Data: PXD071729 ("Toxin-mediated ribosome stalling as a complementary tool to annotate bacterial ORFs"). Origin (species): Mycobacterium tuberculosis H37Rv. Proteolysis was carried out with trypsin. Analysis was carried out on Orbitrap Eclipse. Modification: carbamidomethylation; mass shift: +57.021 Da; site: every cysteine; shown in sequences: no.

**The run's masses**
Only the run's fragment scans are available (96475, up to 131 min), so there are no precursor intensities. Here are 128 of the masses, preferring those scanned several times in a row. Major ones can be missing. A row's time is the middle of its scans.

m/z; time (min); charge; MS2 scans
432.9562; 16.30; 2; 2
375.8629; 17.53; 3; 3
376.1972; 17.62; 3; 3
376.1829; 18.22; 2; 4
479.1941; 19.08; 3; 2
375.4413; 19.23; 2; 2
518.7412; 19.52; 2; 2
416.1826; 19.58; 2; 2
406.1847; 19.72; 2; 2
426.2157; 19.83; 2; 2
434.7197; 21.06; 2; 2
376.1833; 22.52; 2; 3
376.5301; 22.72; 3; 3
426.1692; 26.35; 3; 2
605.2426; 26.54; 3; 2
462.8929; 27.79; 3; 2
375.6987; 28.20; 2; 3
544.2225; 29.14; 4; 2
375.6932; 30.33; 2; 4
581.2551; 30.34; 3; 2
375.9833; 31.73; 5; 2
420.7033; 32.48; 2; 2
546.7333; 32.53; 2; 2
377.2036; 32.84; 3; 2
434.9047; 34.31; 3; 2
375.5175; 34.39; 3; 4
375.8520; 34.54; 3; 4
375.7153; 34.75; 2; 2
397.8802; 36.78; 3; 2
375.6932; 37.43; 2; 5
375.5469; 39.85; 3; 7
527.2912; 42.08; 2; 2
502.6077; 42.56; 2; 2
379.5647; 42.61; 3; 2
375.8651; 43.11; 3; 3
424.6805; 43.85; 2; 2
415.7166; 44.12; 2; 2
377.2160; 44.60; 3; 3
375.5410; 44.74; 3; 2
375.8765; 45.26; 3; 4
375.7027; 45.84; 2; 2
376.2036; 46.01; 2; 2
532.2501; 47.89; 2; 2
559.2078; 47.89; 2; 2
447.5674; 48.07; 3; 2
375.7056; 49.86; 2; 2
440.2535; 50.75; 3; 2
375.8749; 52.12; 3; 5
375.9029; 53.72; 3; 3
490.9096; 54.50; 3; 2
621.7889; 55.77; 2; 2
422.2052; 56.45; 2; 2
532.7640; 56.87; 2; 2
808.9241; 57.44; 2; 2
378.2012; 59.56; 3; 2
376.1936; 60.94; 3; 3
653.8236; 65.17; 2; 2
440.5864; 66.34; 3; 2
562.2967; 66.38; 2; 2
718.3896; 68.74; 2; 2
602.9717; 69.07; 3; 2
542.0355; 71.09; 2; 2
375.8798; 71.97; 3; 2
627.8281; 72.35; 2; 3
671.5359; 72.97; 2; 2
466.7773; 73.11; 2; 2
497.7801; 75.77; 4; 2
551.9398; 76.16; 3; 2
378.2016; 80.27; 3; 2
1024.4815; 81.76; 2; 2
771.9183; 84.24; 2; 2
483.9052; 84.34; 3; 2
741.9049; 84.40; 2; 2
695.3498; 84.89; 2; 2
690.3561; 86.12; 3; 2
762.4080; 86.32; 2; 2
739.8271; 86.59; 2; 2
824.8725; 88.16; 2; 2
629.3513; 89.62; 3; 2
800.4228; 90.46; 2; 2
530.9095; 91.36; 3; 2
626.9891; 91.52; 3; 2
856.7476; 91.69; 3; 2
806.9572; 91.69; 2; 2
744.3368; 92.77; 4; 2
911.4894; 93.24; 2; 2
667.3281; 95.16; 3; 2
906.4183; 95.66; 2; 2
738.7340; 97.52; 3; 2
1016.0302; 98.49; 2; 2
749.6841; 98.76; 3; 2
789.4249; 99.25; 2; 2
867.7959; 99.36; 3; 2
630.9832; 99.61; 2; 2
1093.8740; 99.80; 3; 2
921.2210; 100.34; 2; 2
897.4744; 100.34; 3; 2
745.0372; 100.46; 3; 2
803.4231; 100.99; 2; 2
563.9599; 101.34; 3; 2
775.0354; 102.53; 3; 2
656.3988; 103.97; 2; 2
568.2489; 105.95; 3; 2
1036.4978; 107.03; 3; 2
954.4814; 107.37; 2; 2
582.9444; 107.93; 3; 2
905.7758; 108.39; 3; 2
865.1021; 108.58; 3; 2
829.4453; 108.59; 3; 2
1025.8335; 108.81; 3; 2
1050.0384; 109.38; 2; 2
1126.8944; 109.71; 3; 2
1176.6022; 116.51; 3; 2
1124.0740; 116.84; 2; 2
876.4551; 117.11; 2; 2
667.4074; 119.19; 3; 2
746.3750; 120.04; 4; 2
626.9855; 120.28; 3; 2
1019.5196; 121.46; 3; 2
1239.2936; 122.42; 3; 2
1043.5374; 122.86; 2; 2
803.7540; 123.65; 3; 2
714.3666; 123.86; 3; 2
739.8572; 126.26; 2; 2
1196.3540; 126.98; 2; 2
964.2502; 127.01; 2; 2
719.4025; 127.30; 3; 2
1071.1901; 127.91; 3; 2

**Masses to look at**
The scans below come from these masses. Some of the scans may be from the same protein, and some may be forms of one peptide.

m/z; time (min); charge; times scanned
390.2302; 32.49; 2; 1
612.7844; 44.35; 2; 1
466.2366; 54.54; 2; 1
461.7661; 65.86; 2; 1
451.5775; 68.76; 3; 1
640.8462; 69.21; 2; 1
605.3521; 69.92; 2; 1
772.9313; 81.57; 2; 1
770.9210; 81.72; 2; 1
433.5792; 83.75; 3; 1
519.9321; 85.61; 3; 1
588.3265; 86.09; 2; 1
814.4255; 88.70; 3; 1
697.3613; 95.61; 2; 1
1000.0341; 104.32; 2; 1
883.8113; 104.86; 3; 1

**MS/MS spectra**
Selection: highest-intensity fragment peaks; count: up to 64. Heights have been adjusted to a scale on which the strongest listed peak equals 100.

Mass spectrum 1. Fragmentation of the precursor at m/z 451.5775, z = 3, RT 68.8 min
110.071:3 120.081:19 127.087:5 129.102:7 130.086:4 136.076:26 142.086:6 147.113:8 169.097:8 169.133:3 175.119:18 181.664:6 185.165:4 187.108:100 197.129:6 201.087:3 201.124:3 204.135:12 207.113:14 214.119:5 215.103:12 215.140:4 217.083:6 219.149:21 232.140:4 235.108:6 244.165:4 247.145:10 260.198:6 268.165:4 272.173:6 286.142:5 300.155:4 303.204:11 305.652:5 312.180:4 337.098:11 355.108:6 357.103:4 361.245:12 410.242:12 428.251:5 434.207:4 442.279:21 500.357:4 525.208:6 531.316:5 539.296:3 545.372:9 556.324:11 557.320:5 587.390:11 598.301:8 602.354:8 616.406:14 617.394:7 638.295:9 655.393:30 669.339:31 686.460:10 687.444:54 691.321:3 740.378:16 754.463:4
Best match: GSNHELLAEVVGK, confident
Source protein: Phosphoribosyl isomerase A (priA, P9WMM5)
Interpreted peaks:
110.071 3 immonium H
120.081 19 none
127.087 5 none
129.102 7 y1-H2O+
130.086 4 y1-NH3+
136.076 26 none
142.086 6 none
147.113 8 y1+
169.097 8 none
169.133 3 none
175.119 18 none
181.664 6 none
185.165 4 none
187.108 100 y2-NH3+
197.129 6 none
201.087 3 none
201.124 3 none
204.135 12 y2+
207.113 14 none
214.119 5 none
215.103 12 none
215.140 4 none
217.083 6 none
219.149 21 none
232.140 4 none
235.108 6 none
244.165 4 none
247.145 10 none
260.198 6 none
268.165 4 none
272.173 6 none
286.142 5 none
300.155 4 int. AEV
303.204 11 y3+
305.652 5 none
312.180 4 none
337.098 11 none
355.108 6 none
357.103 4 none
361.245 12 none
410.242 12 none
428.251 5 none
434.207 4 none
442.279 21 none
500.357 4 none
525.208 6 b5+
531.316 5 y5+
539.296 3 y10-NH3++
545.372 9 none
556.324 11 none
557.320 5 none
587.390 11 none
598.301 8 none
602.354 8 y6+
616.406 14 none
617.394 7 none
638.295 9 b6+
655.393 30 none
669.339 31 none
686.460 10 none
687.444 54 none
691.321 3 none
740.378 16 none
754.463 4 none

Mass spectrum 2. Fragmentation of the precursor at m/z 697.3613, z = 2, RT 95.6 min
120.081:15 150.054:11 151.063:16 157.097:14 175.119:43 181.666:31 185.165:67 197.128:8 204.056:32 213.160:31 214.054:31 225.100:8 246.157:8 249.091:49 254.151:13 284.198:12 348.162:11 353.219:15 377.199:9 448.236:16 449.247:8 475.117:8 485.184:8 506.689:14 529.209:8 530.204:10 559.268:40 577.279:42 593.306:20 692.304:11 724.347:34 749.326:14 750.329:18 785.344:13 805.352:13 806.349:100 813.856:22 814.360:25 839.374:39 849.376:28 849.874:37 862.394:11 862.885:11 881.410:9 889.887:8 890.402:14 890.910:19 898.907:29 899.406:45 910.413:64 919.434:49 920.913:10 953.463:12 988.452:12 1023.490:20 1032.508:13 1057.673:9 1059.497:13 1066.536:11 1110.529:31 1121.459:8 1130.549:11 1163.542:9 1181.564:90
Best match: VIASLADMGFVDR, confident
Source protein: HTH-type transcriptional regulator Rv0880 (Rv0880, P9WMF1)
Interpreted peaks:
120.081 15 immonium F
150.054 11 none
151.063 16 none
157.097 14 none
175.119 43 y1+
181.666 31 none
185.165 67 a2+
197.128 8 none
204.056 32 none
213.160 31 b2+
214.054 31 none
225.100 8 none
246.157 8 none
249.091 49 none
254.151 13 none
284.198 12 b3+
348.162 11 none
353.219 15 b4-H2O+
377.199 9 none
448.236 16 none
449.247 8 none
475.117 8 none
485.184 8 none
506.689 14 none
529.209 8 none
530.204 10 none
559.268 40 none
577.279 42 none
593.306 20 y5+
692.304 11 none
724.347 34 y6+
749.326 14 none
750.329 18 none
785.344 13 none
805.352 13 none
806.349 100 none
813.856 22 none
814.360 25 none
839.374 39 y7+
849.376 28 none
849.874 37 none
862.394 11 none
862.885 11 none
881.410 9 none
889.887 8 none
890.402 14 none
890.910 19 none
898.907 29 none
899.406 45 none
910.413 64 y8+
919.434 49 none
920.913 10 none
953.463 12 none
988.452 12 none
1023.490 20 y9+
1032.508 13 none
1057.673 9 none
1059.497 13 none
1066.536 11 none
1110.529 31 y10+
1121.459 8 none
1130.549 11 none
1163.542 9 none
1181.564 90 y11+

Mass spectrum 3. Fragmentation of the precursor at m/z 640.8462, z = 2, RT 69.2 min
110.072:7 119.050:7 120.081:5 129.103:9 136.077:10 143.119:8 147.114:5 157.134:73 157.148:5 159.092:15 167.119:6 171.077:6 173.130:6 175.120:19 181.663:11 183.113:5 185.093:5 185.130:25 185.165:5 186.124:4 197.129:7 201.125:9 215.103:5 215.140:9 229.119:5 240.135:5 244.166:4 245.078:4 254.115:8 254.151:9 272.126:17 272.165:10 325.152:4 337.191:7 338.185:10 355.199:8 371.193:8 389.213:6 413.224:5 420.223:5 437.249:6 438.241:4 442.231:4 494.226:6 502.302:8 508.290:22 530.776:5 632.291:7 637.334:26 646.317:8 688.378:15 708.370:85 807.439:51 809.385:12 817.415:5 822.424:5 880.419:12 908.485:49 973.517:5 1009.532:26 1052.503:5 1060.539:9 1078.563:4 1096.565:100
Best match: AISTTVAEAVYR, confident
Source protein: Putative malate oxidoreductase [NAD] (mez, P9WK25)
Interpreted peaks:
110.072 7 none
119.050 7 none
120.081 5 none
129.103 9 none
136.077 10 immonium Y
143.119 8 none
147.114 5 none
157.134 73 a2+
157.148 5 none
159.092 15 none
167.119 6 b2-H2O+
171.077 6 none
173.130 6 int. IS-CO
175.120 19 y1+
181.663 11 none
183.113 5 int. IS-H2O
185.093 5 none
185.130 25 b2+
185.165 5 none
186.124 4 none
197.129 7 none
201.125 9 int. IS
215.103 5 none
215.140 9 none
229.119 5 none
240.135 5 none
244.166 4 a3+
245.078 4 none
254.115 8 int. AEA-H2O
254.151 9 b3-H2O+
272.126 17 int. AEA
272.165 10 b3+
325.152 4 none
337.191 7 none
338.185 10 y2+
355.199 8 b4-H2O+
371.193 8 int. VAEA
389.213 6 none
413.224 5 none
420.223 5 y3-NH3+
437.249 6 y3+
438.241 4 none
442.231 4 none
494.226 6 none
502.302 8 none
508.290 22 y4+
530.776 5 none
632.291 7 none
637.334 26 y5+
646.317 8 none
688.378 15 none
708.370 85 y6+
807.439 51 y7+
809.385 12 none
817.415 5 none
822.424 5 none
880.419 12 none
908.485 49 y8+
973.517 5 none
1009.532 26 y9+
1052.503 5 none
1060.539 9 none
1078.563 4 y10-H2O+
1096.565 100 y10+

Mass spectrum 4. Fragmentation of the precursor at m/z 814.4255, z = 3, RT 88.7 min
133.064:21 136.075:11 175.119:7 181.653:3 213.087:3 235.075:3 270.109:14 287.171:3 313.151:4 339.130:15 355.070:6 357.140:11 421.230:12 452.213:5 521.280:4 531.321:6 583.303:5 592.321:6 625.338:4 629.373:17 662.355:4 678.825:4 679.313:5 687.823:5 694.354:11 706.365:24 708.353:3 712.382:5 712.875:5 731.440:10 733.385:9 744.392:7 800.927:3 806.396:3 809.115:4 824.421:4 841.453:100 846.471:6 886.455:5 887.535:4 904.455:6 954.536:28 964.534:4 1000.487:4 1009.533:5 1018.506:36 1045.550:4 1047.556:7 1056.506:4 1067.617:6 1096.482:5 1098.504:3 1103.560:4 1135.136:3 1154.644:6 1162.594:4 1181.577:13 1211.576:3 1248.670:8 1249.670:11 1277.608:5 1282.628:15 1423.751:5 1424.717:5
Best match: AIAHQANPTNPGDSLLPDVQNLR, confident
Source protein: Putative malate oxidoreductase [NAD] (mez, P9WK25)
Interpreted peaks:
133.064 21 none
136.075 11 none
175.119 7 y1+
181.653 3 none
213.087 3 int. PD
235.075 3 none
270.109 14 int. PGD
287.171 3 none
313.151 4 int. NPT
339.130 15 none
355.070 6 none
357.140 11 int. PGDS
421.230 12 y7++
452.213 5 none
521.280 4 b5+
531.321 6 none
583.303 5 none
592.321 6 b6+
625.338 4 none
629.373 17 y5+
662.355 4 none
678.825 4 b14-H2O++
679.313 5 b14-NH3++
687.823 5 b14++
694.354 11 none
706.365 24 b7+
708.353 3 none
712.382 5 y13++
712.875 5 none
731.440 10 none
733.385 9 none
744.392 7 y6+
800.927 3 none
806.396 3 none
809.115 4 none
824.421 4 y7-NH3+
841.453 100 y7+
846.471 6 none
886.455 5 b9-H2O+
887.535 4 none
904.455 6 b9+
954.536 28 y8+
964.534 4 none
1000.487 4 b10-H2O+
1009.533 5 none
1018.506 36 b10+
1045.550 4 none
1047.556 7 none
1056.506 4 none
1067.617 6 y9+
1096.482 5 none
1098.504 3 none
1103.560 4 none
1135.136 3 none
1154.644 6 y10+
1162.594 4 none
1181.577 13 none
1211.576 3 none
1248.670 8 none
1249.670 11 none
1277.608 5 none
1282.628 15 none
1423.751 5 y13+
1424.717 5 none

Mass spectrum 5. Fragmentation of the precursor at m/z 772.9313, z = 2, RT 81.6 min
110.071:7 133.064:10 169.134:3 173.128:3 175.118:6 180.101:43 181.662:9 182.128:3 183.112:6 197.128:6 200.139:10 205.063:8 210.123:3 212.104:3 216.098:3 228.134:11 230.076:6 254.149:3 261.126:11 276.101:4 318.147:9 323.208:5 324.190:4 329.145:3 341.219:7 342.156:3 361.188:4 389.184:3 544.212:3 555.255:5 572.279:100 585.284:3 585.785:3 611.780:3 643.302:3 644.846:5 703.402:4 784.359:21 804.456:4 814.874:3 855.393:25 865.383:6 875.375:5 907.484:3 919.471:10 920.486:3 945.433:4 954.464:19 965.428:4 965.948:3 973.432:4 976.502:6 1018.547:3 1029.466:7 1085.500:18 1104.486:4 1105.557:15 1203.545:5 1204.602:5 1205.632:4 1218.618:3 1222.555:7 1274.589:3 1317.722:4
Best match: QVLVSVSESGAELVK, fairly confident
Source protein: HTH-type transcriptional regulator Rv0880 (Rv0880, P9WMF1)
Interpreted peaks:
110.071 7 none
133.064 10 none
169.134 3 none
173.128 3 none
175.118 6 none
180.101 43 none
181.662 9 none
182.128 3 none
183.112 6 none
197.128 6 none
200.139 10 a2+
205.063 8 none
210.123 3 b2-H2O+
212.104 3 none
216.098 3 none
228.134 11 b2+
230.076 6 none
254.149 3 none
261.126 11 none
276.101 4 none
318.147 9 none
323.208 5 b3-H2O+
324.190 4 b3-NH3+
329.145 3 none
341.219 7 b3+
342.156 3 none
361.188 4 none
389.184 3 none
544.212 3 none
555.255 5 none
572.279 100 none
585.284 3 none
585.785 3 none
611.780 3 none
643.302 3 none
644.846 5 none
703.402 4 y7+
784.359 21 none
804.456 4 none
814.874 3 none
855.393 25 none
865.383 6 none
875.375 5 none
907.484 3 none
919.471 10 y9+
920.486 3 none
945.433 4 none
954.464 19 none
965.428 4 none
965.948 3 none
973.432 4 none
976.502 6 none
1018.547 3 y10+
1029.466 7 none
1085.500 18 none
1104.486 4 none
1105.557 15 y11+
1203.545 5 none
1204.602 5 none
1205.632 4 none
1218.618 3 none
1222.555 7 none
1274.589 3 none
1317.722 4 y13+
Likely co-fragmented peptide: IM[Oxidation]GASITSDGFHMVAPDPNGER/3 at m/z 773.35, with y1+ 175.118, b2+ 261.126, b3+ 318.147, b4+ 389.184, y5+ 572.279, y7+ 784.359, y8+ 855.393, y9+ 954.464, y10+ 1085.500, y11+ 1222.555

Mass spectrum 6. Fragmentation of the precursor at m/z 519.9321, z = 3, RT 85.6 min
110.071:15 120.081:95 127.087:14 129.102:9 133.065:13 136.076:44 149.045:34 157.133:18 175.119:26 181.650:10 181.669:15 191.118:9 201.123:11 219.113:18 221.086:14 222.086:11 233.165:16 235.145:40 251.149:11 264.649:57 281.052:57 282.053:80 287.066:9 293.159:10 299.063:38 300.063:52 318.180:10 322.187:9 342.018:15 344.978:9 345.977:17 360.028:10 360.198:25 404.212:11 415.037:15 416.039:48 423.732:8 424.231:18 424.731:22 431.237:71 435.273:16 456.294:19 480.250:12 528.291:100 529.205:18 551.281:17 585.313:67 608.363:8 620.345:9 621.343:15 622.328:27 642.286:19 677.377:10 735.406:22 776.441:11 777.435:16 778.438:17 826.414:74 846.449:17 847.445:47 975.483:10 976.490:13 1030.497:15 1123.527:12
Best match: AILHFEDFGPANAR, confident
Source protein: Putative malate oxidoreductase [NAD] (mez, P9WK25)
Interpreted peaks:
110.071 15 immonium H
120.081 95 immonium F
127.087 14 none
129.102 9 none
133.065 13 none
136.076 44 none
149.045 34 none
157.133 18 a2+
175.119 26 y1+
181.650 10 none
181.669 15 none
191.118 9 none
201.123 11 none
219.113 18 none
221.086 14 none
222.086 11 none
233.165 16 none
235.145 40 none
251.149 11 none
264.649 57 y5++
281.052 57 none
282.053 80 none
287.066 9 none
293.159 10 y6++
299.063 38 none
300.063 52 none
318.180 10 none
322.187 9 none
342.018 15 none
344.978 9 none
345.977 17 none
360.028 10 none
360.198 25 y3+
404.212 11 none
415.037 15 none
416.039 48 none
423.732 8 none
424.231 18 none
424.731 22 none
431.237 71 y4+
435.273 16 b4+
456.294 19 none
480.250 12 none
528.291 100 y5+
529.205 18 int. HFED
551.281 17 none
585.313 67 y6+
608.363 8 none
620.345 9 none
621.343 15 none
622.328 27 none
642.286 19 none
677.377 10 none
735.406 22 none
776.441 11 none
777.435 16 none
778.438 17 none
826.414 74 b7+
846.449 17 none
847.445 47 none
975.483 10 none
976.490 13 none
1030.497 15 b9+
1123.527 12 y10+

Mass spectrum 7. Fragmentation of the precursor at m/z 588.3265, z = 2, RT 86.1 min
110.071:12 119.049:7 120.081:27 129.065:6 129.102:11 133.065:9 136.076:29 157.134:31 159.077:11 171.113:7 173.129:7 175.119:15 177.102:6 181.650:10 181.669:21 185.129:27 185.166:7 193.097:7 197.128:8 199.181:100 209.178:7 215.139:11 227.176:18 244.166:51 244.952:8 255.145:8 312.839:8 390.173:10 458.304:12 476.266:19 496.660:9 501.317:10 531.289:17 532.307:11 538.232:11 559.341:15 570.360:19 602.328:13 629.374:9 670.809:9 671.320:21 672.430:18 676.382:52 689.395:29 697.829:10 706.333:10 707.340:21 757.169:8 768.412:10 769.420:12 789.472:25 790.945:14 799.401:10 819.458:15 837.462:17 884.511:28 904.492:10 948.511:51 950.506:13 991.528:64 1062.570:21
Best match: LASDLSLAVMR, confident
Source protein: HTH-type transcriptional regulator Rv0880 (Rv0880, P9WMF1)
Interpreted peaks:
110.071 12 none
119.049 7 none
120.081 27 none
129.065 6 none
129.102 11 none
133.065 9 none
136.076 29 none
157.134 31 a2+
159.077 11 none
171.113 7 none
173.129 7 none
175.119 15 y1+
177.102 6 none
181.650 10 none
181.669 21 none
185.129 27 b2+
185.166 7 none
193.097 7 none
197.128 8 none
199.181 100 none
209.178 7 none
215.139 11 none
227.176 18 none
244.166 51 a3+
244.952 8 none
255.145 8 none
312.839 8 none
390.173 10 none
458.304 12 none
476.266 19 y4+
496.660 9 none
501.317 10 none
531.289 17 none
532.307 11 none
538.232 11 none
559.341 15 none
570.360 19 none
602.328 13 none
629.374 9 none
670.809 9 none
671.320 21 none
672.430 18 none
676.382 52 y6+
689.395 29 none
697.829 10 none
706.333 10 none
707.340 21 none
757.169 8 none
768.412 10 none
769.420 12 none
789.472 25 y7+
790.945 14 none
799.401 10 none
819.458 15 none
837.462 17 none
884.511 28 none
904.492 10 y8+
948.511 51 none
950.506 13 none
991.528 64 y9+
1062.570 21 y10+

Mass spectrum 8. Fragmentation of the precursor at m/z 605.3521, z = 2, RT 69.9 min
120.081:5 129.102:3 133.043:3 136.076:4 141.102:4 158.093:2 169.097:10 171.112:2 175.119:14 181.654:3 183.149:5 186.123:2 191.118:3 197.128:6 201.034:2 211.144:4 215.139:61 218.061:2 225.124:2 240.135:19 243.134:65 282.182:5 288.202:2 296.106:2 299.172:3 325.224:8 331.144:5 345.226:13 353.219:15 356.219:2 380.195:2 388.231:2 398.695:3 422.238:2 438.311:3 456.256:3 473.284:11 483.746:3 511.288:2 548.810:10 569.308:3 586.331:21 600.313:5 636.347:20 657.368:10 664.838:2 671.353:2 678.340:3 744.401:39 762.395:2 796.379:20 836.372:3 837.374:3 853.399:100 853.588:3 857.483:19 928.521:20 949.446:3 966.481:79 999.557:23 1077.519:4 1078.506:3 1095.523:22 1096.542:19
Best match: IPAALSAPSLNR, confident
Source protein: Putative malate oxidoreductase [NAD] (mez, P9WK25)
Interpreted peaks:
120.081 5 none
129.102 3 none
133.043 3 none
136.076 4 none
141.102 4 none
158.093 2 y1-NH3+
169.097 10 none
171.112 2 none
175.119 14 y1+
181.654 3 none
183.149 5 a2+
186.123 2 none
191.118 3 none
197.128 6 none
201.034 2 none
211.144 4 b2+
215.139 61 none
218.061 2 none
225.124 2 none
240.135 19 int. PAA
243.134 65 none
282.182 5 b3+
288.202 2 none
296.106 2 none
299.172 3 none
325.224 8 a4+
331.144 5 none
345.226 13 none
353.219 15 b4+
356.219 2 none
380.195 2 none
388.231 2 none
398.695 3 none
422.238 2 none
438.311 3 none
456.256 3 y9-NH3++
473.284 11 none
483.746 3 none
511.288 2 int. PAALSA
548.810 10 y11++
569.308 3 y5-NH3+
586.331 21 y5+
600.313 5 none
636.347 20 none
657.368 10 y6+
664.838 2 none
671.353 2 none
678.340 3 none
744.401 39 y7+
762.395 2 none
796.379 20 none
836.372 3 none
837.374 3 none
853.399 100 none
853.588 3 none
857.483 19 y8+
928.521 20 y9+
949.446 3 none
966.481 79 none
999.557 23 y10+
1077.519 4 none
1078.506 3 none
1095.523 22 none
1096.542 19 none
Likely co-fragmented peptide: IEIGCYQGLR/2 at m/z 604.81, with b2+ 243.134, y2+ 288.202, y3+ 345.226, b3+ 356.219, y4+ 473.284, y5+ 636.347, y6+ 796.379, y7+ 853.399, y8+ 966.481, y9+ 1095.523

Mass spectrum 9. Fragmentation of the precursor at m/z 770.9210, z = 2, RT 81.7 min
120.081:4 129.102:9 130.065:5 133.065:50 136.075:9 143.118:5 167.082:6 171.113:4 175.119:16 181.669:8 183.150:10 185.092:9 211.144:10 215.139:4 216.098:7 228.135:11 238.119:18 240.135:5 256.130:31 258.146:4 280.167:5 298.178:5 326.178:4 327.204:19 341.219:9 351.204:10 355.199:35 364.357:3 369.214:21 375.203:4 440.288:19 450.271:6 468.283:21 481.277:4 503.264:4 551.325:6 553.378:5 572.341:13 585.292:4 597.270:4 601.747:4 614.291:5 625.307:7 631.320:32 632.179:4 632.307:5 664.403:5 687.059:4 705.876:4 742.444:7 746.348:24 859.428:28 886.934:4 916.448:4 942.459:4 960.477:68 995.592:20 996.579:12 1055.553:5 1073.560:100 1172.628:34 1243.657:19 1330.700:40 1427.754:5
Best match: LPSAVLTLDQQAER, confident
Source protein: Putative malate oxidoreductase [NAD] (mez, P9WK25)
Interpreted peaks:
120.081 4 none
129.102 9 none
130.065 5 none
133.065 50 none
136.075 9 none
143.118 5 int. AV-CO
167.082 6 int. PS-H2O
171.113 4 int. AV
175.119 16 y1+
181.669 8 none
183.150 10 a2+
185.092 9 int. PS
211.144 10 b2+
215.139 4 int. LT
216.098 7 none
228.135 11 none
238.119 18 int. PSA-H2O
240.135 5 int. SAV-H2O
256.130 31 int. PSA
258.146 4 int. SAV
280.167 5 b3-H2O+
298.178 5 b3+
326.178 4 none
327.204 19 none
341.219 9 a4+
351.204 10 b4-H2O+
355.199 35 int. PSAV
364.357 3 none
369.214 21 b4+
375.203 4 y3+
440.288 19 a5+
450.271 6 b5-H2O+
468.283 21 b5+
481.277 4 none
503.264 4 y4+
551.325 6 none
553.378 5 none
572.341 13 none
585.292 4 none
597.270 4 none
601.747 4 none
614.291 5 y5-NH3+
625.307 7 none
631.320 32 y5+
632.179 4 none
632.307 5 none
664.403 5 b7-H2O+
687.059 4 none
705.876 4 y13-NH3++
742.444 7 none
746.348 24 y6+
859.428 28 y7+
886.934 4 none
916.448 4 none
942.459 4 y8-H2O+
960.477 68 y8+
995.592 20 none
996.579 12 none
1055.553 5 y9-H2O+
1073.560 100 y9+
1172.628 34 y10+
1243.657 19 y11+
1330.700 40 y12+
1427.754 5 y13+

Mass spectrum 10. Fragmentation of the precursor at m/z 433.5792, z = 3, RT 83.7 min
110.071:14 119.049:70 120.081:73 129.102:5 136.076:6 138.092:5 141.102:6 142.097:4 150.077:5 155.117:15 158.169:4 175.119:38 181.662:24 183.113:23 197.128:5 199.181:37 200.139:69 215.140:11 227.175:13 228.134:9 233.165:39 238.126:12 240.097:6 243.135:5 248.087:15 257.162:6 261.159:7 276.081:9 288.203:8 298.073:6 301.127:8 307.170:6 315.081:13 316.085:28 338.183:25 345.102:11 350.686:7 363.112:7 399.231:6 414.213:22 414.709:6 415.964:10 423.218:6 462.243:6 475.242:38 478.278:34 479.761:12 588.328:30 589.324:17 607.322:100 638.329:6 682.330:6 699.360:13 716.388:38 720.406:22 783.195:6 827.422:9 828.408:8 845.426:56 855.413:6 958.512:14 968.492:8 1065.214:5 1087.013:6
Best match: NLLLEQLHYR, confident
Source protein: Putative malate oxidoreductase [NAD] (mez, P9WK25)
Interpreted peaks:
110.071 14 immonium H
119.049 70 none
120.081 73 none
129.102 5 none
136.076 6 immonium Y
138.092 5 none
141.102 6 none
142.097 4 none
150.077 5 none
155.117 15 none
158.169 4 none
175.119 38 y1+
181.662 24 none
183.113 23 none
197.128 5 none
199.181 37 none
200.139 69 a2+
215.140 11 none
227.175 13 none
228.134 9 b2+
233.165 39 none
238.126 12 y3++
240.097 6 none
243.135 5 none
248.087 15 none
257.162 6 none
261.159 7 none
276.081 9 none
288.203 8 none
298.073 6 none
301.127 8 none
307.170 6 none
315.081 13 none
316.085 28 none
338.183 25 y2+
345.102 11 none
350.686 7 none
363.112 7 none
399.231 6 none
414.213 22 y6-H2O++
414.709 6 y6-NH3++
415.964 10 none
423.218 6 y6++
462.243 6 none
475.242 38 y3+
478.278 34 none
479.761 12 y7++
588.328 30 y4+
589.324 17 none
607.322 100 none
638.329 6 none
682.330 6 none
699.360 13 y5-NH3+
716.388 38 y5+
720.406 22 none
783.195 6 none
827.422 9 y6-H2O+
828.408 8 y6-NH3+
845.426 56 y6+
855.413 6 none
958.512 14 y7+
968.492 8 none
1065.214 5 none
1087.013 6 none

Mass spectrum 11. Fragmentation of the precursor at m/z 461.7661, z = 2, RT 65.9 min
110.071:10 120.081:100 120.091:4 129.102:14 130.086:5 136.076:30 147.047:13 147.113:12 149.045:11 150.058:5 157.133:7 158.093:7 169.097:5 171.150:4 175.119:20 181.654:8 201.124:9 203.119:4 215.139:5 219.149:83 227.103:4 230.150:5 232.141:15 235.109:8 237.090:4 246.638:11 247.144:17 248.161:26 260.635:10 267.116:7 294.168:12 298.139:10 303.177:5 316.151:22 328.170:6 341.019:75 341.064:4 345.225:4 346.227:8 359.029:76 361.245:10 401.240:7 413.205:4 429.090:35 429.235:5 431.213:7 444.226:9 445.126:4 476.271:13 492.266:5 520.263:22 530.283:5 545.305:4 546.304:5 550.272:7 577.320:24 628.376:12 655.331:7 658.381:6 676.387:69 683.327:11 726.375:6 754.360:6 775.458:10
Best match: FVVTDITK, confident
Source protein: Phosphoribosyl isomerase A (priA, P9WMM5)
Interpreted peaks:
110.071 10 none
120.081 100 immonium F
120.091 4 none
129.102 14 y1-H2O+
130.086 5 y1-NH3+
136.076 30 none
147.047 13 none
147.113 12 y1+
149.045 11 none
150.058 5 none
157.133 7 none
158.093 7 none
169.097 5 none
171.150 4 none
175.119 20 none
181.654 8 none
201.124 9 none
203.119 4 none
215.139 5 none
219.149 83 a2+
227.103 4 none
230.150 5 y2-H2O+
232.141 15 none
235.109 8 none
237.090 4 none
246.638 11 none
247.144 17 b2+
248.161 26 y2+
260.635 10 none
267.116 7 none
294.168 12 none
298.139 10 int. VTD-H2O
303.177 5 none
316.151 22 int. VTD
328.170 6 none
341.019 75 none
341.064 4 none
345.225 4 none
346.227 8 none
359.029 76 none
361.245 10 y3+
401.240 7 none
413.205 4 none
429.090 35 none
429.235 5 int. VTDI
431.213 7 int. TDIT
444.226 9 none
445.126 4 none
476.271 13 y4+
492.266 5 none
520.263 22 none
530.283 5 none
545.305 4 none
546.304 5 none
550.272 7 none
577.320 24 y5+
628.376 12 none
655.331 7 none
658.381 6 y6-H2O+
676.387 69 y6+
683.327 11 none
726.375 6 none
754.360 6 none
775.458 10 y7+

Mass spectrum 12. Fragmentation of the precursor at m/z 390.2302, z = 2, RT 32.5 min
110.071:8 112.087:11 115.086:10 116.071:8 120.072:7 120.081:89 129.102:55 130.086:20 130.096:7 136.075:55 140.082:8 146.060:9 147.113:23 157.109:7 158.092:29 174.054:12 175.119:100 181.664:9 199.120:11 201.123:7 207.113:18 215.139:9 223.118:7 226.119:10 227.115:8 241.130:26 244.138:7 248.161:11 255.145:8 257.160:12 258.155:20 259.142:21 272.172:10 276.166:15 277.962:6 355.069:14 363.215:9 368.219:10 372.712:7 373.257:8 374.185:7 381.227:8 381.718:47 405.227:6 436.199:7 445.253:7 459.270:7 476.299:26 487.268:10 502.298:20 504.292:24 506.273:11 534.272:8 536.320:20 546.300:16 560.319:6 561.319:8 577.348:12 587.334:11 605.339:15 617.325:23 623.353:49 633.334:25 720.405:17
Best match: none found

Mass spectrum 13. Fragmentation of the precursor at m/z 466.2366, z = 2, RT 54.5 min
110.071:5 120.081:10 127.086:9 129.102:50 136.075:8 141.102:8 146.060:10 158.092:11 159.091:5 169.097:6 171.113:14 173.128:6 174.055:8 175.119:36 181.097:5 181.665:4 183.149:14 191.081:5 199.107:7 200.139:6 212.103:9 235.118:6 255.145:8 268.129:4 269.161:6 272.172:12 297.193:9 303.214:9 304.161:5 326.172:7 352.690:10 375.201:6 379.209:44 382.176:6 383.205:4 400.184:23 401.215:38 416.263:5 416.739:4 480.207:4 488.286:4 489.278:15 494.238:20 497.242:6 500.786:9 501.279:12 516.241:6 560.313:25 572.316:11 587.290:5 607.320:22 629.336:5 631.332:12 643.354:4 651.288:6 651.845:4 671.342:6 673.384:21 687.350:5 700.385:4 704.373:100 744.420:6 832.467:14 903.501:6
Best match: QEWLAER, leaning
Source protein: HTH-type transcriptional regulator Rv0880 (Rv0880, P9WMF1), if the peptide is right
Interpreted peaks:
110.071 5 none
120.081 10 none
127.086 9 none
129.102 50 none
136.075 8 none
141.102 8 none
146.060 10 none
158.092 11 y1-NH3+
159.091 5 immonium W
169.097 6 none
171.113 14 none
173.128 6 none
174.055 8 none
175.119 36 y1+
181.097 5 none
181.665 4 none
183.149 14 none
191.081 5 none
199.107 7 none
200.139 6 none
212.103 9 none
235.118 6 none
255.145 8 none
268.129 4 none
269.161 6 none
272.172 12 none
297.193 9 none
303.214 9 none
304.161 5 y2+
326.172 7 none
352.690 10 none
375.201 6 y3+
379.209 44 none
382.176 6 none
383.205 4 none
400.184 23 none
401.215 38 none
416.263 5 none
416.739 4 none
480.207 4 none
488.286 4 y4+
489.278 15 none
494.238 20 none
497.242 6 none
500.786 9 none
501.279 12 none
516.241 6 none
560.313 25 none
572.316 11 none
587.290 5 none
607.320 22 none
629.336 5 none
631.332 12 none
643.354 4 none
651.288 6 none
651.845 4 none
671.342 6 none
673.384 21 none
687.350 5 none
700.385 4 none
704.373 100 none
744.420 6 none
832.467 14 none
903.501 6 none

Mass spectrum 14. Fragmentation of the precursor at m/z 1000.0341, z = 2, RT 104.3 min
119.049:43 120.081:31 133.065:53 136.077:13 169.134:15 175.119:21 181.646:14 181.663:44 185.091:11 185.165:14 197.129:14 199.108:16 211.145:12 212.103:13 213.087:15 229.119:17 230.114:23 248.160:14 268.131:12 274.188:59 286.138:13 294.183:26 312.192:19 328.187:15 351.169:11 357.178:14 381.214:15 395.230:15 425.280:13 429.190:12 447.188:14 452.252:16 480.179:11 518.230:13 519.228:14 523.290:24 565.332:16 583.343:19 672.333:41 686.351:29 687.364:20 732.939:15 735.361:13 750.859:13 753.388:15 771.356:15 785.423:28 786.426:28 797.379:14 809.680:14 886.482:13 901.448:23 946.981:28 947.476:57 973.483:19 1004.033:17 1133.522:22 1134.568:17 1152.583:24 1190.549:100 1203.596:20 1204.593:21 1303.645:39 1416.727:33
Best match: IASPTILLGCSTVYGAFTK, confident
Source protein: Putative malate oxidoreductase [NAD] (mez, P9WK25)
Interpreted peaks:
119.049 43 none
120.081 31 immonium F
133.065 53 none
136.077 13 immonium Y
169.134 15 none
175.119 21 none
181.646 14 none
181.663 44 none
185.091 11 none
185.165 14 none
197.129 14 none
199.108 16 none
211.145 12 none
212.103 13 none
213.087 15 none
229.119 17 none
230.114 23 none
248.160 14 y2+
268.131 12 int. SPT-H2O
274.188 59 none
286.138 13 int. SPT
294.183 26 int. PTI-H2O
312.192 19 int. PTI
328.187 15 none
351.169 11 none
357.178 14 int. ASPT
381.214 15 none
395.230 15 y3+
425.280 13 int. PTIL
429.190 12 none
447.188 14 none
452.252 16 b5-H2O+
480.179 11 none
518.230 13 none
519.228 14 none
523.290 24 y5+
565.332 16 b6-H2O+
583.343 19 b6+
672.333 41 none
686.351 29 y6+
687.364 20 none
732.939 15 none
735.361 13 none
750.859 13 none
753.388 15 none
771.356 15 none
785.423 28 y7+
786.426 28 y7+ M+1
797.379 14 none
809.680 14 none
886.482 13 y8+
901.448 23 none
946.981 28 none
947.476 57 none
973.483 19 y9+
1004.033 17 none
1133.522 22 y10+
1134.568 17 none
1152.583 24 none
1190.549 100 y11+
1203.596 20 none
1204.593 21 none
1303.645 39 y12+
1416.727 33 y13+

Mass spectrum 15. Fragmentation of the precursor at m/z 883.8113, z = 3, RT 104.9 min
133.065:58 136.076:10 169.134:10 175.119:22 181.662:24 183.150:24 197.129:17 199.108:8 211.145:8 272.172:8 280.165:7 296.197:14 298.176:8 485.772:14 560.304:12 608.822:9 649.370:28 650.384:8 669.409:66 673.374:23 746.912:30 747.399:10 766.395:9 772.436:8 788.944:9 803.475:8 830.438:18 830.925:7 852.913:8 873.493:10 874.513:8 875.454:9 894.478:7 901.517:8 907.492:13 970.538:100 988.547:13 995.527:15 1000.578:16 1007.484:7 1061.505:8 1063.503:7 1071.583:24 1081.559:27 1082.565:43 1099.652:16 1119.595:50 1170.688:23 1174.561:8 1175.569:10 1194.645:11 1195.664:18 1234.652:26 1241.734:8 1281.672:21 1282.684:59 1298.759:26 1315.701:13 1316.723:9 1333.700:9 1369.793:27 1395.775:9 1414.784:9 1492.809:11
Best match: VLADHLPELMPVVYTPTVGEAIQR with an M+1 precursor, confident
Source protein: Putative malate oxidoreductase [NAD] (mez, P9WK25)
Interpreted peaks:
133.065 58 none
136.076 10 immonium Y
169.134 10 none
175.119 22 y1+
181.662 24 none
183.150 24 none
197.129 17 none
199.108 8 none
211.145 8 none
272.172 8 none
280.165 7 int. PTV-H2O
296.197 14 int. PVV
298.176 8 int. PTV
485.772 14 y9++
560.304 12 b10++
608.822 9 b11++
649.370 28 b6+
650.384 8 none
669.409 66 none
673.374 23 y6+
746.912 30 none
747.399 10 none
766.395 9 none
772.436 8 y7+
788.944 9 none
803.475 8 none
830.438 18 none
830.925 7 y15++
852.913 8 none
873.493 10 y8+
874.513 8 none
875.454 9 b8+
894.478 7 none
901.517 8 none
907.492 13 none
970.538 100 y9+
988.547 13 b9+
995.527 15 none
1000.578 16 none
1007.484 7 none
1061.505 8 none
1063.503 7 none
1071.583 24 y10+
1081.559 27 b20++
1082.565 43 none
1099.652 16 none
1119.595 50 b10+
1170.688 23 none
1174.561 8 none
1175.569 10 none
1194.645 11 none
1195.664 18 none
1234.652 26 y11+
1241.734 8 none
1281.672 21 none
1282.684 59 none
1298.759 26 none
1315.701 13 b12+
1316.723 9 none
1333.700 9 y12+
1369.793 27 none
1395.775 9 none
1414.784 9 b13+
1492.809 11 none

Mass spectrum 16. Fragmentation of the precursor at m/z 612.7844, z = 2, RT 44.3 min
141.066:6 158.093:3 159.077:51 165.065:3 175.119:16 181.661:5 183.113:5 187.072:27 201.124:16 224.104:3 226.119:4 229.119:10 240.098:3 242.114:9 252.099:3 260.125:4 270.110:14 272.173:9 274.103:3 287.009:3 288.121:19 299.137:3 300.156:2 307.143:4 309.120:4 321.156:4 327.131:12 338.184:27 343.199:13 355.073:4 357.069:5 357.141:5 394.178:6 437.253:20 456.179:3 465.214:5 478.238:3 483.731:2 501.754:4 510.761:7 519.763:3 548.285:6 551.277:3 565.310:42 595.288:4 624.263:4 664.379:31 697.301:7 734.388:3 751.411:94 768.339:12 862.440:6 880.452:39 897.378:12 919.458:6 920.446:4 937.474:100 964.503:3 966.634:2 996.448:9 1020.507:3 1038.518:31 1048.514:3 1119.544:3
Best match: EVVEAMTASCK, fairly confident
Source protein: Putative malate oxidoreductase [NAD] (mez, P9WK25)
Interpreted peaks:
141.066 6 none
158.093 3 none
159.077 51 none
165.065 3 none
175.119 16 none
181.661 5 none
183.113 5 none
187.072 27 none
201.124 16 a2+
224.104 3 none
226.119 4 none
229.119 10 b2+
240.098 3 none
242.114 9 none
252.099 3 none
260.125 4 none
270.110 14 none
272.173 9 none
274.103 3 none
287.009 3 none
288.121 19 none
299.137 3 none
300.156 2 none
307.143 4 y2+
309.120 4 none
321.156 4 none
327.131 12 none
338.184 27 none
343.199 13 none
355.073 4 none
357.069 5 none
357.141 5 none
394.178 6 y3+
437.253 20 none
456.179 3 none
465.214 5 y4+
478.238 3 none
483.731 2 none
501.754 4 none
510.761 7 none
519.763 3 none
548.285 6 none
551.277 3 none
565.310 42 none
595.288 4 none
624.263 4 none
664.379 31 none
697.301 7 y6+
734.388 3 none
751.411 94 none
768.339 12 y7+
862.440 6 none
880.452 39 none
897.378 12 y8+
919.458 6 none
920.446 4 none
937.474 100 none
964.503 3 none
966.634 2 none
996.448 9 y9+
1020.507 3 none
1038.518 31 none
1048.514 3 none
1119.544 3 none
Likely co-fragmented peptide: DATGESVQVYR/2 at m/z 612.80, with y1+ 175.119, b2+ 187.072, b3+ 288.121, y2+ 338.184, y3+ 437.253, y4+ 565.310, y5+ 664.379, y6+ 751.411, y7+ 880.452, y8+ 937.474, y9+ 1038.518

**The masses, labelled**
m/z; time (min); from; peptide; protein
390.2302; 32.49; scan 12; unassigned; -
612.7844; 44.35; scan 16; EVVEAMTASCK; mez
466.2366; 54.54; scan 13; QEWLAER (uncertain); Rv0880, if the peptide is right
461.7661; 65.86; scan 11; FVVTDITK; priA
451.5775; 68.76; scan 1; GSNHELLAEVVGK; priA
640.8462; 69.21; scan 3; AISTTVAEAVYR; mez
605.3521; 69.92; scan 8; IPAALSAPSLNR; mez
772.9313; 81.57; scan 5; QVLVSVSESGAELVK; Rv0880
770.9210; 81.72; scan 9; LPSAVLTLDQQAER; mez
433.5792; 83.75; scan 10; NLLLEQLHYR; mez
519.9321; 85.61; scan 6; AILHFEDFGPANAR; mez
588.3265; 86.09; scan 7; LASDLSLAVMR; Rv0880
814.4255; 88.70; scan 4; AIAHQANPTNPGDSLLPDVQNLR; mez
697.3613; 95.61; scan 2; VIASLADMGFVDR; Rv0880
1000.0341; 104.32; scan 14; IASPTILLGCSTVYGAFTK; mez
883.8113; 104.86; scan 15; VLADHLPELMPVVYTPTVGEAIQR with an M+1 precursor; mez

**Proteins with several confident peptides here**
- Scans 1 and 11: 2 peptides of Phosphoribosyl isomerase A (priA, P9WMM5). These scans cover residues 60-72 and 166-173 of its 244 residues.
- Scans 2, 5 and 7: 3 peptides of HTH-type transcriptional regulator Rv0880 (Rv0880, P9WMF1). These scans cover residues 8-18, 68-80 and 89-103 of its 143 residues. Scan 13 may belong here too.
- Scans 3, 4, 6, 8, 9, 10, 14, 15 and 16: 9 peptides of Putative malate oxidoreductase [NAD] (mez, P9WK25). These scans cover residues 9-20, 38-51, 66-75, 83-106, 235-248, 372-401 and 485-519 of its 548 residues.